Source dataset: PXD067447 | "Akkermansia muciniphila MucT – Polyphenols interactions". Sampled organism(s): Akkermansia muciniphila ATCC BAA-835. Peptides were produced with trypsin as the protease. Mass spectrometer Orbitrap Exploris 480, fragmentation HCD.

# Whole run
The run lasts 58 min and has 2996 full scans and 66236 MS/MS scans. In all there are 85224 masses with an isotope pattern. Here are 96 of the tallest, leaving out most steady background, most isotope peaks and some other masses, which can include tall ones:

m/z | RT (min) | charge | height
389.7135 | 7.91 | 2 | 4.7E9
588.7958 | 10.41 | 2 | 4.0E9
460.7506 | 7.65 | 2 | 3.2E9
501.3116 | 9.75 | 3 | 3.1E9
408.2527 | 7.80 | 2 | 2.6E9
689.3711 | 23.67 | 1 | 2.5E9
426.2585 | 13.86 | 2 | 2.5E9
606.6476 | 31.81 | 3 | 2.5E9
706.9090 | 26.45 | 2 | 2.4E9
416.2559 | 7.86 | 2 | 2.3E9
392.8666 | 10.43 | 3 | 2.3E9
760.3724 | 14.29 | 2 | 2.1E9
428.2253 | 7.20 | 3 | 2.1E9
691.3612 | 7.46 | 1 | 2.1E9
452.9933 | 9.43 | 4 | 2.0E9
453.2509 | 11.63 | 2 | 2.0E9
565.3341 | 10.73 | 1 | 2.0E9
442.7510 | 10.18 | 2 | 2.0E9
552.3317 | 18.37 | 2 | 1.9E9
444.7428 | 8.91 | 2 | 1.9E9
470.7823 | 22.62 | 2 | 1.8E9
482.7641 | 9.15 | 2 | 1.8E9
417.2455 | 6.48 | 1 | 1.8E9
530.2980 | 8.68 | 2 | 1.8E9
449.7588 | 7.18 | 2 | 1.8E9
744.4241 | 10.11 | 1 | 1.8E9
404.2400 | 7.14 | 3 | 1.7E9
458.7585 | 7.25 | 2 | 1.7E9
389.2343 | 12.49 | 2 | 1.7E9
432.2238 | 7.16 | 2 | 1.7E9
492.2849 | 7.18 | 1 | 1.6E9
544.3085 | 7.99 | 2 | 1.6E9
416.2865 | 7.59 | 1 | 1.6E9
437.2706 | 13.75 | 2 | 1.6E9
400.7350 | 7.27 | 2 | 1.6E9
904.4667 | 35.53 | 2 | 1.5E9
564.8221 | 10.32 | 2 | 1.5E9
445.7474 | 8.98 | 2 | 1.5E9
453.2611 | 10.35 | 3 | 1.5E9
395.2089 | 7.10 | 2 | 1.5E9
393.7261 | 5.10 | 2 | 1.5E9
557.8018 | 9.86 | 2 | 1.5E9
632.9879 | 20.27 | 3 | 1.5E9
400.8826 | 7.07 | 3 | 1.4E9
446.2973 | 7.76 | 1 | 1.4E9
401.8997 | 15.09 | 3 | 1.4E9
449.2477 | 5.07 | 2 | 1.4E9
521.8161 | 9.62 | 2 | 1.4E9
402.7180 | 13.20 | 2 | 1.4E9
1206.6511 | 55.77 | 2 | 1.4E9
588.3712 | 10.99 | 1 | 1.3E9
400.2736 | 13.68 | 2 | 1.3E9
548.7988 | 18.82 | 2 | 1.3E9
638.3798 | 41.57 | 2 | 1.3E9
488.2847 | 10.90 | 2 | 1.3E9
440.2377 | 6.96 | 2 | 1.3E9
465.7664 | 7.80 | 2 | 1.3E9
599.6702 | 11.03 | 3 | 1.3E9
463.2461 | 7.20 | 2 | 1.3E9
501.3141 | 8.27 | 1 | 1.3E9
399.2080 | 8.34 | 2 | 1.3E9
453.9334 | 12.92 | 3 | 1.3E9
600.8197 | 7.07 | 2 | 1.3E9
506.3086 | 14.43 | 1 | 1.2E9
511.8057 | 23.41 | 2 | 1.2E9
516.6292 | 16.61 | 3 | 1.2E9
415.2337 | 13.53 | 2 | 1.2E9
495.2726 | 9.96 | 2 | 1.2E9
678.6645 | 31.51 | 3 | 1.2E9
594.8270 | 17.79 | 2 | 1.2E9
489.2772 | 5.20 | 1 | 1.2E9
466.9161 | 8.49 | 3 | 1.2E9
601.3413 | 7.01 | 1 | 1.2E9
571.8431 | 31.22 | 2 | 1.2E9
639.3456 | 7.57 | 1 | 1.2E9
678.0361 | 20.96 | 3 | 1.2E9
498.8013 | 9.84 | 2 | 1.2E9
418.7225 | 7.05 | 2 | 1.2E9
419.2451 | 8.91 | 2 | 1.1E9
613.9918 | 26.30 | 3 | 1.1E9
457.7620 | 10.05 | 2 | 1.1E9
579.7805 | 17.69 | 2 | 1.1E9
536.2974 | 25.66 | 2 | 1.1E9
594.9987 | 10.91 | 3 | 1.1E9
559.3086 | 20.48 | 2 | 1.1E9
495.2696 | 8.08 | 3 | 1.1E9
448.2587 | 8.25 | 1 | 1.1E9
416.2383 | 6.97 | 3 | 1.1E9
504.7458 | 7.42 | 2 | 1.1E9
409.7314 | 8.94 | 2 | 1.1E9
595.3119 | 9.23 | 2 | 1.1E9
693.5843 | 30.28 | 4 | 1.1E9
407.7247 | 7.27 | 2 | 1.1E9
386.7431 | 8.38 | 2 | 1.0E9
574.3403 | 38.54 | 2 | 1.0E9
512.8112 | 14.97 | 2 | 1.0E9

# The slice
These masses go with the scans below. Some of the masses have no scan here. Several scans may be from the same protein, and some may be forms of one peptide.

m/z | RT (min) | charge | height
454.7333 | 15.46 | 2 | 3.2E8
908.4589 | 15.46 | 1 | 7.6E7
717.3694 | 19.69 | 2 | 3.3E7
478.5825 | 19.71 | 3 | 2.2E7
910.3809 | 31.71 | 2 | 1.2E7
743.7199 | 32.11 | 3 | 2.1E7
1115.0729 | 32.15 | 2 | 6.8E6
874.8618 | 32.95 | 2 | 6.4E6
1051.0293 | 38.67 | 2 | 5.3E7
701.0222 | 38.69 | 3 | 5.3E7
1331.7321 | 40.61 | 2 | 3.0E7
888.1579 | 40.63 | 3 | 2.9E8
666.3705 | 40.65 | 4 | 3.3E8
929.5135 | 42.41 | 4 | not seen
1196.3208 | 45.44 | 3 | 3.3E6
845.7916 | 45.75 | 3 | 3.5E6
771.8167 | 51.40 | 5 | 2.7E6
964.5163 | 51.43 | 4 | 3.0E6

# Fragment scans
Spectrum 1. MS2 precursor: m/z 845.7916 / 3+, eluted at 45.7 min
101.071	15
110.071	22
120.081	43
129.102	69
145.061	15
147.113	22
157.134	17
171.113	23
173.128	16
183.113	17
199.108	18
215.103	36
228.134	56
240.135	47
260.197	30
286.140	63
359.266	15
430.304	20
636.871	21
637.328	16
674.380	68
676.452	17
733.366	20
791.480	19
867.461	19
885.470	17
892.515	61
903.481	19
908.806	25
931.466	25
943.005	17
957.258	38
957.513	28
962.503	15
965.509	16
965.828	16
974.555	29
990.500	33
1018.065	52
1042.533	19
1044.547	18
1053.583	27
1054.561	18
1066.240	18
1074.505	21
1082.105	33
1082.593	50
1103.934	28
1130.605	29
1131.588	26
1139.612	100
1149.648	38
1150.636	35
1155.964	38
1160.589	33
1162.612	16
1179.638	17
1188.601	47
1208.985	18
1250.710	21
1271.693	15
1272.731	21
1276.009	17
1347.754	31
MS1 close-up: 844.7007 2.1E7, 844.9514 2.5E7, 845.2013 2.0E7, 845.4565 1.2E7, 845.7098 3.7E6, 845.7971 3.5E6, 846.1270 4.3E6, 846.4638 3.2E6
Annotated peaks: y1 at 147.113, y2 at 260.197, y3 at 359.266, y4 at 430.304, y8 at 892.515, y11 at 1149.648, y12 at 1250.710, y13 at 1347.754, y13^2 at 674.380, y18^2 at 974.555, y19^2 at 1018.065, y20^2 at 1053.583, y21^2 at 1082.105, y22^2 at 1139.612, b2 at 145.061, b10 at 990.500, b12 at 1188.601, y1-H2O at 129.102, y22-H2O^2 at 1130.605, b3-H2O at 240.135, a10 at 962.503, internal VA at 171.113, internal PT at 199.108, internal LN[Deamidated]G at 286.140, immonium F at 120.081
Peptide candidates:
* GSLN[Deamidated]GASFRVPTPTGSLTDFVAVLK 90%
From: Glyceraldehyde-3-phosphate dehydrogenase (Amuc_1417, B2UKW7)

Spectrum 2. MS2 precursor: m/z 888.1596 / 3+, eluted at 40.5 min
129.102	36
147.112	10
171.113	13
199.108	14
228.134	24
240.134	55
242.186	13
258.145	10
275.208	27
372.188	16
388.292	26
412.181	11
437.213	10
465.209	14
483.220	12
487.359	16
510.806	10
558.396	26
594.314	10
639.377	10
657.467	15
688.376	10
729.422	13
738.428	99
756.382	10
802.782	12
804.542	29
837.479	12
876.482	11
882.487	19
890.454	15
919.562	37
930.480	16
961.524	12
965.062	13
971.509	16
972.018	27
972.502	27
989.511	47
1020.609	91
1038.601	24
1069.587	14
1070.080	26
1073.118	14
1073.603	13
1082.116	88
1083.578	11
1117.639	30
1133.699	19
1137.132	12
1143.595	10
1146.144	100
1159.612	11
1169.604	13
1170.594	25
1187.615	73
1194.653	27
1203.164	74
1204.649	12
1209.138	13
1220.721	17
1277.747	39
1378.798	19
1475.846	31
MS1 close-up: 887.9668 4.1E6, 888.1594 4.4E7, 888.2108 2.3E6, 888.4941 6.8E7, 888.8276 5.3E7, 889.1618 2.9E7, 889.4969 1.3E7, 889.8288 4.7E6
Annotated peaks: y1 at 147.112, y2 at 275.208, y3 at 388.292, y4 at 487.359, y5 at 558.396, y6 at 657.467, y7 at 804.542, y8 at 919.562, y9 at 1020.609, y9^2 at 510.806, y10 at 1133.699, y11 at 1220.721, y12 at 1277.747, y12^2 at 639.377, y13 at 1378.798, y14 at 1475.846, y14^2 at 738.428, y16^2 at 837.479, y18^2 at 965.062, y19^2 at 1038.601, y20^2 at 1082.116, y21^2 at 1117.639, y22^2 at 1146.144, y23^2 at 1203.164, b3 at 258.145, b4 at 372.188, b9 at 890.454, b10 at 989.511, b12 at 1187.615, b12^2 at 594.314, y1-H2O at 129.102, y14-H2O^2 at 729.422, y20-H2O^2 at 1073.118, y20-NH3^2 at 1073.603, y22-H2O^2 at 1137.132, b3-H2O at 240.134, b5-NH3 at 412.181, b6-NH3 at 483.220, b9-NH3^2 at 437.213, b10-H2O at 971.509, b10-NH3 at 972.502, b12-H2O at 1169.604, b12-NH3 at 1170.594, b16-H2O^2 at 756.382, a10 at 961.524, parent-NH3^3 at 882.487, internal VA at 171.113, internal PT at 199.108, internal LN at 228.134, internal LK at 242.186
Peptide candidates:
* GSLNGASFRVPTPTGSLTDFVAVLKK 99%
From: Glyceraldehyde-3-phosphate dehydrogenase (Amuc_1417, B2UKW7)

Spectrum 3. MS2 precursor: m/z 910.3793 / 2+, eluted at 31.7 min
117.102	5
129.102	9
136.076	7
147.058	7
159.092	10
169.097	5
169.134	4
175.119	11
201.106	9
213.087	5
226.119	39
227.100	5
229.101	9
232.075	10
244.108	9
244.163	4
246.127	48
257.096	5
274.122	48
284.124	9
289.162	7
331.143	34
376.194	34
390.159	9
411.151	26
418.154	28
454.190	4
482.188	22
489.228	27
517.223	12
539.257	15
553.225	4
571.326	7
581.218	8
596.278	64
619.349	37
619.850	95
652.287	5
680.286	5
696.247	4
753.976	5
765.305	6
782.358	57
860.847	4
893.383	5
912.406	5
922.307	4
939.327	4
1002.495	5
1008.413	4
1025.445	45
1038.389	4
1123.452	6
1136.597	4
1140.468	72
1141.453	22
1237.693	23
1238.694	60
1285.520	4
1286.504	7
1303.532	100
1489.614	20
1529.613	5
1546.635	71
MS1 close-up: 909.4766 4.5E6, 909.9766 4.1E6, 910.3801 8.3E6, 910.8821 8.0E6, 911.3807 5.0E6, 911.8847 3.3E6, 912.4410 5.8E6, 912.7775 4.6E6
Annotated peaks: y1 at 175.119, y2 at 289.162, y3 at 376.194, y4 at 539.257, y5 at 596.278, y6 at 782.358, y8 at 1025.445, y9 at 1140.468, y10 at 1303.532, y11 at 1489.614, y12 at 1546.635, y13^2 at 860.847, b2 at 274.122, b3 at 331.143, b4 at 517.223, b5 at 680.286, b8 at 1038.389, y7-H2O at 893.383, y8-NH3 at 1008.413, y9-NH3 at 1123.452, y10-H2O at 1285.520, y10-NH3 at 1286.504, y12-NH3 at 1529.613, y12-NH3^2 at 765.305, a2 at 246.127, a4 at 489.228, a5 at 652.287, internal C[Propionamide]G at 232.075, internal GW at 244.108, internal C[Propionamide]GW at 418.154, internal C[Propionamide]GWY at 581.218, immonium Y at 136.076, immonium W at 159.092
Peptide candidates:
* VC[Propionamide]GWYDNEWGYSNR 90%
From: Glyceraldehyde-3-phosphate dehydrogenase (Amuc_1417, B2UKW7)

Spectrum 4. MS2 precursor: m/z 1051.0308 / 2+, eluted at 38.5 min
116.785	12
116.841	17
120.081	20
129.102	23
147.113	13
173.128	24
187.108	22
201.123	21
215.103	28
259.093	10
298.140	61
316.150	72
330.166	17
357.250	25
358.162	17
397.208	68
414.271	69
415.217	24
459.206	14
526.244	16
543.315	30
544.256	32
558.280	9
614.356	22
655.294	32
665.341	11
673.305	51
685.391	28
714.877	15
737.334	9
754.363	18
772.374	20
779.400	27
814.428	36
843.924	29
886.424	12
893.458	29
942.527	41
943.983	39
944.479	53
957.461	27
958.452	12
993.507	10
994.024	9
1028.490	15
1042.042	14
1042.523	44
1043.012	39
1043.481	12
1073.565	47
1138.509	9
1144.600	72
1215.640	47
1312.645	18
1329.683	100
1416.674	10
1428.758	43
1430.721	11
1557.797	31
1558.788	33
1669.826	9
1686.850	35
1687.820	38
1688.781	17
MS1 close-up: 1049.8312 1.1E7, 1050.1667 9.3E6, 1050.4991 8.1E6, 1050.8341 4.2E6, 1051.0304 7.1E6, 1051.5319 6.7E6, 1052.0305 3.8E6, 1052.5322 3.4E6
Annotated peaks: y1 at 147.113, y3 at 357.250, y4 at 414.271, y5 at 543.315, y6 at 614.356, y7 at 685.391, y8 at 814.428, y9 at 942.527, y10 at 1073.565, y11 at 1144.600, y12 at 1215.640, y13 at 1329.683, y13^2 at 665.341, y14 at 1428.758, y14^2 at 714.877, y15 at 1557.797, y15^2 at 779.400, y16 at 1686.850, y16^2 at 843.924, y17^2 at 893.458, y18^2 at 943.983, y19^2 at 993.507, b2 at 215.103, b3 at 316.150, b4 at 415.217, b5 at 544.256, b6 at 673.305, b7 at 772.374, b8 at 886.424, b9 at 957.461, b10 at 1028.490, b13 at 1416.674, y1-H2O at 129.102, y13-NH3 at 1312.645, y16-NH3 at 1669.826, b3-H2O at 298.140, b4-H2O at 397.208, b5-H2O at 526.244, b6-H2O at 655.294, b7-H2O at 754.363, a2 at 187.108, parent-NH3^2 at 1042.523, internal VT-CO at 173.128, internal VT at 201.123, internal EE at 259.093, internal TVE at 330.166, internal VEE at 358.162, internal TVEE at 459.206, y18^2+i at 944.479, y15+i at 1558.788
Peptide candidates:
* DVTVEEVNAAMKEAAEGPLK 99%
From: Glyceraldehyde-3-phosphate dehydrogenase (Amuc_1417, B2UKW7)

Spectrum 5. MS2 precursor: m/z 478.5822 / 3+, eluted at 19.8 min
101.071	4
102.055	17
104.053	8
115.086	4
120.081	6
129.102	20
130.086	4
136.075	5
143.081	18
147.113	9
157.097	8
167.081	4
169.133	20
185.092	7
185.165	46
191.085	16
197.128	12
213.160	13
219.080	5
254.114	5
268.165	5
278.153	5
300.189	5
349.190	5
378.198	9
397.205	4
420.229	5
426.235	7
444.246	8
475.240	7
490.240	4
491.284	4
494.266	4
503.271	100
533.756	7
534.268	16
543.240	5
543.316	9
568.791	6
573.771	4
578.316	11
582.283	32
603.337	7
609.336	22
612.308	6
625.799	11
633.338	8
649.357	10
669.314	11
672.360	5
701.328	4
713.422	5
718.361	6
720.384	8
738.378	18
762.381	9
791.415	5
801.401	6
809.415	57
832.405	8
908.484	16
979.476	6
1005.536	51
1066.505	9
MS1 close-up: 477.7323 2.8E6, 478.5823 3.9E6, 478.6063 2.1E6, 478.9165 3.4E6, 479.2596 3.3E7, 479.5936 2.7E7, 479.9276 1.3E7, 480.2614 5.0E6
Annotated peaks: y1 at 147.113, y2 at 278.153, y3 at 349.190, y4 at 420.229, y5 at 534.268, y6 at 633.338, y7 at 762.381, b4 at 444.246, b5 at 543.316, b6 at 672.360, b7 at 801.401, y1-H2O at 129.102, y1-NH3 at 130.086, b4-H2O at 426.235, immonium E at 102.055, immonium M at 104.053
Peptide candidates:
* KDVTVEEVNAAMK 90%
From: Glyceraldehyde-3-phosphate dehydrogenase (Amuc_1417, B2UKW7)
Probable second peptide in the scan: LVSMPVAEGGYGKK/3 at m/z 479.26, with b2 at 213.160, y6 at 609.336, y7 at 738.378, y8 at 809.415, y9 at 908.484, y10 at 1005.536

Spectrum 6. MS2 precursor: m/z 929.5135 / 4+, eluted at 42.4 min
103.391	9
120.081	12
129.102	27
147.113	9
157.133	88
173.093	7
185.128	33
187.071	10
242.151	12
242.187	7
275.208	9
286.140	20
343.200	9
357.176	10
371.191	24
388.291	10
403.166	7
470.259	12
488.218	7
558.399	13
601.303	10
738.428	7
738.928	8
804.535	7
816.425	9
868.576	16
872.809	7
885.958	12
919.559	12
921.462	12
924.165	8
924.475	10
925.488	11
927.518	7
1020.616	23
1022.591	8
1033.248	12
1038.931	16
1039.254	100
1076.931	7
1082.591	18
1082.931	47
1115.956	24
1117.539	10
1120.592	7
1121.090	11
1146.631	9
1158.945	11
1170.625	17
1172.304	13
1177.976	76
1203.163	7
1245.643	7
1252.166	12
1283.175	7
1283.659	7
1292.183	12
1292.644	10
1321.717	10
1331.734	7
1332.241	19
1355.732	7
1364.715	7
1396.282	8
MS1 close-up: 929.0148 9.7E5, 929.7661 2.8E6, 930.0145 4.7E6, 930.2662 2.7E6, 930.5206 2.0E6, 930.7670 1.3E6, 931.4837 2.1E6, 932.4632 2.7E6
Relative to scan 2, the neutral mass is about 1052.57 Da heavier. The peaks in common include scan 2's y2, y3, y5, y7, y8, y9, y14^2 and y23^2. Shifted by that mass, divided by the ion's charge: that scan's b12^2 to 1120.592 (b22^2 here).
Annotated peaks: y1 at 147.113, y2 at 275.208, y3 at 388.291, y5 at 558.399, y7 at 804.535, y8 at 919.559, y9 at 1020.616, y14^2 at 738.428, y23^2 at 1203.163, y26^2 at 1331.734, y31^3 at 1082.591, b2 at 185.128, b3 at 242.151, b4 at 371.191, b5 at 470.259, b6 at 601.303, b9 at 925.488, b22^2 at 1120.592, y1-H2O at 129.102, b26-NH3^2 at 1283.175, a2 at 157.133, a4 at 343.200, internal GEV at 286.140, internal TPTG at 357.176, immonium F at 120.081, y14^2+i at 738.928, y31^3+i at 1082.931, b22^2+i at 1121.090, y26^2+i at 1332.241
Peptide candidates:
* AIGEVMPNLKGSLNGASFRVPTPTGSLTDFVAVLKK 90%
From: Glyceraldehyde-3-phosphate dehydrogenase (Amuc_1417, B2UKW7)

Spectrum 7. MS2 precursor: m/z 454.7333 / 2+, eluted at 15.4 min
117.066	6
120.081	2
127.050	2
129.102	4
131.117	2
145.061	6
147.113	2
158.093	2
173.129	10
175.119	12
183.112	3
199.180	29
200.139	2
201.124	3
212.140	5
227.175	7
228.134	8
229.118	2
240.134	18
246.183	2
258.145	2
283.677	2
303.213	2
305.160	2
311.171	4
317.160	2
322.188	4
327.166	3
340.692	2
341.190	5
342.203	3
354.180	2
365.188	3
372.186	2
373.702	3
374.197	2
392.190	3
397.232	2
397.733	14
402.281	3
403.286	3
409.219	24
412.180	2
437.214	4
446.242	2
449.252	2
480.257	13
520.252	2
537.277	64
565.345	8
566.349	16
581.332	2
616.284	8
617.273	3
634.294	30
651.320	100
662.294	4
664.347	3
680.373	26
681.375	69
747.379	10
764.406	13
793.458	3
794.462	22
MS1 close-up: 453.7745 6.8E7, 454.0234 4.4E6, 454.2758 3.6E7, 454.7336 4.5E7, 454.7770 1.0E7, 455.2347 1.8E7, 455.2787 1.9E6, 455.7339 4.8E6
Annotated peaks: y1 at 175.119, y2 at 322.188, y3 at 409.219, y4 at 480.257, y5 at 537.277, y6 at 651.320, y7 at 764.406, b2 at 145.061, b3 at 258.145, b4 at 372.186, y1-NH3 at 158.093, y2-NH3 at 305.160, y3-NH3 at 392.190, y5-NH3 at 520.252, y6-NH3 at 634.294, y6-H2O^2 at 317.160, y7-NH3 at 747.379, y7-H2O^2 at 373.702, y7-NH3^2 at 374.197, b2-H2O at 127.050, b3-H2O at 240.134, b4-H2O at 354.180, b5-NH3 at 412.180, a2 at 117.066, internal SL-CO at 173.129, internal SL-H2O at 183.112, internal LN-CO at 200.139, internal SL at 201.124, internal LN at 228.134, immonium F at 120.081
Peptide candidates:
* GSLNGASFR 99%
From: Glyceraldehyde-3-phosphate dehydrogenase (Amuc_1417, B2UKW7)
Probable second peptide in the scan: LLDYVKR/2 at m/z 453.77, with b2 at 227.175, y2 at 303.213, b3 at 342.203, y3 at 402.281, y4 at 565.345, y5 at 680.373, y6 at 793.458

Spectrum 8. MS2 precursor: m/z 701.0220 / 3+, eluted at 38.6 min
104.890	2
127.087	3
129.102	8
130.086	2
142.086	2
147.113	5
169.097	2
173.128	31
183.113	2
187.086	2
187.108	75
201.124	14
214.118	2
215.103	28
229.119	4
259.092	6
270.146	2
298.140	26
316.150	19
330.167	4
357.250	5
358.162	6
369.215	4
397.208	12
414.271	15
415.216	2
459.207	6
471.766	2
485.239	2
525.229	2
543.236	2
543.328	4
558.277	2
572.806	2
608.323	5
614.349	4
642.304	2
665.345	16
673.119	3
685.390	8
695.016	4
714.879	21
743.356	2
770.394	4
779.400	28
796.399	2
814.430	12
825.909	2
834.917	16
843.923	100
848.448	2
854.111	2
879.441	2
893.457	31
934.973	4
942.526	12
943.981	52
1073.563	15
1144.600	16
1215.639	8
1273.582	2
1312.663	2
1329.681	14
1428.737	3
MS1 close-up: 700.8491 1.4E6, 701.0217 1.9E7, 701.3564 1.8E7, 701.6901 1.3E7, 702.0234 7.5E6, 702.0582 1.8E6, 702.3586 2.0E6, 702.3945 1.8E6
Same neutral mass as scan 4, in a different charge state and at about the same time. The peaks in common include that scan's y12, y13, y13^2, y14^2, y15^2, y16^2, y17^2 and y18^2.
Annotated peaks: y1 at 147.113, y3 at 357.250, y4 at 414.271, y6 at 614.349, y7 at 685.390, y8 at 814.430, y9 at 942.526, y9^2 at 471.766, y10 at 1073.563, y11 at 1144.600, y11^2 at 572.806, y12 at 1215.639, y12^2 at 608.323, y13 at 1329.681, y13^2 at 665.345, y14^2 at 714.879, y15^2 at 779.400, y16^2 at 843.923, y17^2 at 893.457, y18^2 at 943.981, b2 at 215.103, b3 at 316.150, b4 at 415.216, y1-H2O at 129.102, y1-NH3 at 130.086, y13-NH3 at 1312.663, y15-H2O^2 at 770.394, y16-H2O^2 at 834.917, y18-H2O^2 at 934.973, b3-H2O at 298.140, b4-H2O at 397.208, a2 at 187.108, parent-H2O^3 at 695.016, internal VT-CO at 173.128, internal VT-H2O at 183.113, internal VT at 201.124, internal VN at 214.118, internal VE at 229.119, internal EE at 259.092, internal TVE at 330.167, internal VEE at 358.162, internal TVEE at 459.207
Peptide candidates:
* DVTVEEVNAAMKEAAEGPLK 99%
From: Glyceraldehyde-3-phosphate dehydrogenase (Amuc_1417, B2UKW7)

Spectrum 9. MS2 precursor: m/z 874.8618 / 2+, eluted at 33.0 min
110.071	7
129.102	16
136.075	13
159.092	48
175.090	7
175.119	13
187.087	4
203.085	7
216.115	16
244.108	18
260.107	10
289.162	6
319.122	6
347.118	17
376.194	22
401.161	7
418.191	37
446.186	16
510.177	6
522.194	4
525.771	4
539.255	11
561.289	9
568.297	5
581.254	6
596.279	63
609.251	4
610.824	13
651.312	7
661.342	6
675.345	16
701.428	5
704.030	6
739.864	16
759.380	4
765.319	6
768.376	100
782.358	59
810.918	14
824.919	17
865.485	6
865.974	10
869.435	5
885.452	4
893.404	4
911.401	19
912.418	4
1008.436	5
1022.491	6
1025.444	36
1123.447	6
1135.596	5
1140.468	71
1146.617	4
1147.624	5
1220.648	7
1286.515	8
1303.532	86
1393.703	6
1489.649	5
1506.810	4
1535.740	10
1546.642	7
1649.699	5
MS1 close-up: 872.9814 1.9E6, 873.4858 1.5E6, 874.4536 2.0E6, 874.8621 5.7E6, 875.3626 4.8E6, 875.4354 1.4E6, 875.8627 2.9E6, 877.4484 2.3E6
Compared with scan 3, the neutral mass is about 71.03 Da lighter. The peaks in common include scan 3's y3, y4, y5, y6, y8, y9, y10 and y12. Moved by the same mass: scan 3's b2 to 203.085, b3 to 260.107, b4 to 446.186, b5 to 609.251.
Annotated peaks: y1 at 175.119, y2 at 289.162, y3 at 376.194, y4 at 539.255, y5 at 596.279, y6 at 782.358, y7 at 911.401, y8 at 1025.444, y9 at 1140.468, y10 at 1303.532, y12 at 1546.642, b2 at 203.085, b3 at 260.107, b4 at 446.186, b5 at 609.251, y9-NH3 at 1123.447, y10-NH3 at 1286.515, a2 at 175.090, a4 at 418.191, a5 at 581.254, internal GW-CO at 216.115, internal GW at 244.108, internal CGW at 347.118, internal CGWY at 510.177, immonium Y at 136.075, immonium W at 159.092
Peptide candidates:
* VCGWYDNEWGYSNR 99%
From: Glyceraldehyde-3-phosphate dehydrogenase (Amuc_1417, B2UKW7)

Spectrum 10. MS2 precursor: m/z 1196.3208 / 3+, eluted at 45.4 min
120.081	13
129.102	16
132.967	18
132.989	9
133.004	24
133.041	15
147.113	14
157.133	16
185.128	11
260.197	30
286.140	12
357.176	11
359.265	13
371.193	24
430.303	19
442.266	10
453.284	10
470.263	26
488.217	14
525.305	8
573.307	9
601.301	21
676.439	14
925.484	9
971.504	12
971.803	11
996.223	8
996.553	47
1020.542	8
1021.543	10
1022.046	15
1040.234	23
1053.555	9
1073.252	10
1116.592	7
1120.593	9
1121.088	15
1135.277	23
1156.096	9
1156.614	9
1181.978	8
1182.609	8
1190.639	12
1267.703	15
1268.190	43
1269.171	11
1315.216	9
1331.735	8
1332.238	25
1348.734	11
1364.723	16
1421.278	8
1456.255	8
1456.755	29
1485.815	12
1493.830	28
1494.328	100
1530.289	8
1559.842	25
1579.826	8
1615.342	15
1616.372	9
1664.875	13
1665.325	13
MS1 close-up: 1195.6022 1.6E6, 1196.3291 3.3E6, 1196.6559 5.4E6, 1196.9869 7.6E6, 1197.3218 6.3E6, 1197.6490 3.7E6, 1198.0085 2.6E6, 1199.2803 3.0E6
Relative to scan 6, the neutral mass is about 128.08 Da lighter. Recurring here: that scan's b2, b4, b5, b6, b9, b22^2 and y1. Moved by the same mass: scan 6's y5 to 430.303 (y4 here), y7 to 676.439 (y6 here).
Annotated peaks: y1 at 147.113, y2 at 260.197, y3 at 359.265, y4 at 430.303, y6 at 676.439, y26^2 at 1331.735, y29^2 at 1493.830, b2 at 185.128, b4 at 371.193, b5 at 470.263, b6 at 601.301, b9 at 925.484, b20^2 at 1021.543, b22^2 at 1120.593, b29^2 at 1456.255, y1-H2O at 129.102, y32-NH3^2 at 1664.875, a2 at 157.133, a5 at 442.266, a6 at 573.307, parent-NH3^3 at 1190.639, internal GEV at 286.140, internal TPTG at 357.176, internal PNLK at 453.284, immonium F at 120.081, b20^2+i at 1022.046, b22^2+i at 1121.088, y26^2+i at 1332.238, b29^2+i at 1456.755
Peptide candidates:
* AIGEVMPNLKGSLNGASFRVPTPTGSLTDFVAVLK 90%
From: Glyceraldehyde-3-phosphate dehydrogenase (Amuc_1417, B2UKW7)

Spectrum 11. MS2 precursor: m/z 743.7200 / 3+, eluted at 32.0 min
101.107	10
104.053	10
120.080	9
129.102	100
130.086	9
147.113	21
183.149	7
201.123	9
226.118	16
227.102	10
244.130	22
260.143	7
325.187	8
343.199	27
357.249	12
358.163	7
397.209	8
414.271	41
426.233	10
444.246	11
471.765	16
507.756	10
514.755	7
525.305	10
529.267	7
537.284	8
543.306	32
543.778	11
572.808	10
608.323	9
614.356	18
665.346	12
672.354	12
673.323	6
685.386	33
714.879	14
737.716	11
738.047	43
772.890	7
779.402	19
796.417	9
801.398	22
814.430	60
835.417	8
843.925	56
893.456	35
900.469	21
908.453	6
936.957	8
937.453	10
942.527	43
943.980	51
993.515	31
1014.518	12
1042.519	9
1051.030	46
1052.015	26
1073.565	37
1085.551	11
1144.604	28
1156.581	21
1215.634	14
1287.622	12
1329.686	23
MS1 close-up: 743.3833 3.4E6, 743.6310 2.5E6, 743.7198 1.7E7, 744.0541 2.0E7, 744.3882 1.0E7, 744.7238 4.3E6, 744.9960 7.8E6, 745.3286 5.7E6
Compared with scan 4, the neutral mass is about 128.09 Da heavier. Shared peaks include that scan's y12, y13, y13^2, y14^2, y15^2, y17^2, y18^2 and y19^2. Shifted by that mass: that scan's b2 to 343.199 (b3 here), b3 to 444.246 (b4 here), b4 to 543.306 (b5 here), b5 to 672.354 (b6 here), b6 to 801.398 (b7 here).
Annotated peaks: y1 at 147.113, y3 at 357.249, y4 at 414.271, y6 at 614.356, y7 at 685.386, y8 at 814.430, y9 at 942.527, y9^2 at 471.765, y10 at 1073.565, y10^2 at 537.284, y11 at 1144.604, y11^2 at 572.808, y12 at 1215.634, y12^2 at 608.323, y13 at 1329.686, y13^2 at 665.346, y14^2 at 714.879, y15^2 at 779.402, y17^2 at 893.456, y18^2 at 943.980, y19^2 at 993.515, y20^2 at 1051.030, b2 at 244.130, b3 at 343.199, b4 at 444.246, b5 at 543.306, b6 at 672.354, b7 at 801.398, b8 at 900.469, b9 at 1014.518, b9^2 at 507.756, b10 at 1085.551, b11 at 1156.581, b12 at 1287.622, b14^2 at 772.890, b16^2 at 843.925, b17^2 at 908.453, b18^2 at 936.957, y1-H2O at 129.102, y1-NH3 at 130.086, y8-H2O at 796.417, y20-NH3^2 at 1042.519, b2-H2O at 226.118, b2-NH3 at 227.102, b3-H2O at 325.187, b4-H2O at 426.233, b5-H2O at 525.305, b16-NH3^2 at 835.417, a1 at 101.107, parent-H2O^3 at 737.716, parent-NH3^3 at 738.047, internal VT at 201.123, internal MK at 260.143, internal VEE at 358.163, internal EGPL at 397.209, immonium M at 104.053, b18^2+i at 937.453
Peptide candidates:
* KDVTVEEVNAAMKEAAEGPLK 99%
From: Glyceraldehyde-3-phosphate dehydrogenase (Amuc_1417, B2UKW7)

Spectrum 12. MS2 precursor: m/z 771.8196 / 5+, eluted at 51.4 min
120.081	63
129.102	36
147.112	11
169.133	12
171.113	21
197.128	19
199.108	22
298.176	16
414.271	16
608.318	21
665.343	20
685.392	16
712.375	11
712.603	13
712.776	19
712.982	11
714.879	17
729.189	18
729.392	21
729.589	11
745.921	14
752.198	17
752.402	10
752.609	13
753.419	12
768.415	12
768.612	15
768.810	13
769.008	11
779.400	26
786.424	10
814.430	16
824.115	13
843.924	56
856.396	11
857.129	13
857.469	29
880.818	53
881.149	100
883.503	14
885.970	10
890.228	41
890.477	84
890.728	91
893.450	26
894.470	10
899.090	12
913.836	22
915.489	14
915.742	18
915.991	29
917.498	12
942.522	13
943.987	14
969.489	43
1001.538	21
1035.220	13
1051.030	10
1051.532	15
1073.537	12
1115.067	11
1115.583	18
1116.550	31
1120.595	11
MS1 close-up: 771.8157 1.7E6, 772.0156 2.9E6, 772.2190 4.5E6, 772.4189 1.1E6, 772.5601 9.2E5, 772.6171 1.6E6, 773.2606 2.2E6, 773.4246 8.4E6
Compared with scan 11, the neutral mass is about 1625.92 Da heavier. Shared peaks include that scan's y9, y12^2, y13^2, y14^2, y15^2, y17^2, y18^2 and y20^2.
Annotated peaks: y1 at 147.112, y4 at 414.271, y7 at 685.392, y8 at 814.430, y9 at 942.522, y12^2 at 608.318, y13^2 at 665.343, y14^2 at 714.879, y15^2 at 779.400, y16^2 at 843.924, y17^2 at 893.450, y18^2 at 943.987, y20^2 at 1051.030, y21^2 at 1115.067, y22^3 at 786.424, y23^3 at 824.115, y24^3 at 857.129, y26^3 at 913.836, y32^3 at 1120.595, b2 at 197.128, b3 at 298.176, b8 at 753.419, b10 at 969.489, b11 at 1116.550, b25^3 at 880.818, y1-H2O at 129.102, a2 at 169.133, parent-NH3^5 at 768.415, internal VA at 171.113, internal PT at 199.108, immonium F at 120.081, parent-NH3^5+i at 768.612, parent-NH3^5+2i at 768.810, parent-NH3^5+3i at 769.008, y24^3+i at 857.469, b25^3+i at 881.149, y20^2+i at 1051.532
Peptide candidates:
* VPTPTGSLTDFVAVLKKDVTVEEVNAAMKEAAEGPLK 99%
From: Glyceraldehyde-3-phosphate dehydrogenase (Amuc_1417, B2UKW7)

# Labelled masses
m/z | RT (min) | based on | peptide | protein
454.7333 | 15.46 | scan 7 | GSLNGASFR | Glyceraldehyde-3-phosphate dehydrogenase (B2UKW7)
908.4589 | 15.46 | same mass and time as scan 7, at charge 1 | GSLNGASFR | Glyceraldehyde-3-phosphate dehydrogenase (B2UKW7)
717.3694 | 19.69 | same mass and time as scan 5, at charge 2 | KDVTVEEVNAAMK | Glyceraldehyde-3-phosphate dehydrogenase (B2UKW7)
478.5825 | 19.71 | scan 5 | KDVTVEEVNAAMK | Glyceraldehyde-3-phosphate dehydrogenase (B2UKW7)
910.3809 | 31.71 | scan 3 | VC[Propionamide]GWYDNEWGYSNR | Glyceraldehyde-3-phosphate dehydrogenase (B2UKW7)
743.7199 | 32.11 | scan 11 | KDVTVEEVNAAMKEAAEGPLK | Glyceraldehyde-3-phosphate dehydrogenase (B2UKW7)
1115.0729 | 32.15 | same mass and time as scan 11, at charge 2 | KDVTVEEVNAAMKEAAEGPLK | Glyceraldehyde-3-phosphate dehydrogenase (B2UKW7)
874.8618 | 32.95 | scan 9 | VCGWYDNEWGYSNR | Glyceraldehyde-3-phosphate dehydrogenase (B2UKW7)
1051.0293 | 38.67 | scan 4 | DVTVEEVNAAMKEAAEGPLK | Glyceraldehyde-3-phosphate dehydrogenase (B2UKW7)
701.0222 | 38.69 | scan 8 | DVTVEEVNAAMKEAAEGPLK | Glyceraldehyde-3-phosphate dehydrogenase (B2UKW7)
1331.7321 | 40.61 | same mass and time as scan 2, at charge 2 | GSLNGASFRVPTPTGSLTDFVAVLKK | Glyceraldehyde-3-phosphate dehydrogenase (B2UKW7)
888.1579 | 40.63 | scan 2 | GSLNGASFRVPTPTGSLTDFVAVLKK | Glyceraldehyde-3-phosphate dehydrogenase (B2UKW7)
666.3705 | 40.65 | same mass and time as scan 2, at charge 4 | GSLNGASFRVPTPTGSLTDFVAVLKK | Glyceraldehyde-3-phosphate dehydrogenase (B2UKW7)
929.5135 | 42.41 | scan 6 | AIGEVMPNLKGSLNGASFRVPTPTGSLTDFVAVLKK | Glyceraldehyde-3-phosphate dehydrogenase (B2UKW7)
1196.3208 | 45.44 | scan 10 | AIGEVMPNLKGSLNGASFRVPTPTGSLTDFVAVLK | Glyceraldehyde-3-phosphate dehydrogenase (B2UKW7)
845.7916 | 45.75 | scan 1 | GSLN[Deamidated]GASFRVPTPTGSLTDFVAVLK | Glyceraldehyde-3-phosphate dehydrogenase (B2UKW7)
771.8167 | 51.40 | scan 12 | VPTPTGSLTDFVAVLKKDVTVEEVNAAMKEAAEGPLK | Glyceraldehyde-3-phosphate dehydrogenase (B2UKW7)
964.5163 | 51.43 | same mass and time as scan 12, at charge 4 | VPTPTGSLTDFVAVLKKDVTVEEVNAAMKEAAEGPLK | Glyceraldehyde-3-phosphate dehydrogenase (B2UKW7)

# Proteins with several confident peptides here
- Scans 1, 2, 3, 4, 5, 6, 7, 8, 9, 10, 11 and 12: 10 peptides of Glyceraldehyde-3-phosphate dehydrogenase (Amuc_1417, B2UKW7). These scans cover residues 214-269 and 308-321 of its 341 residues.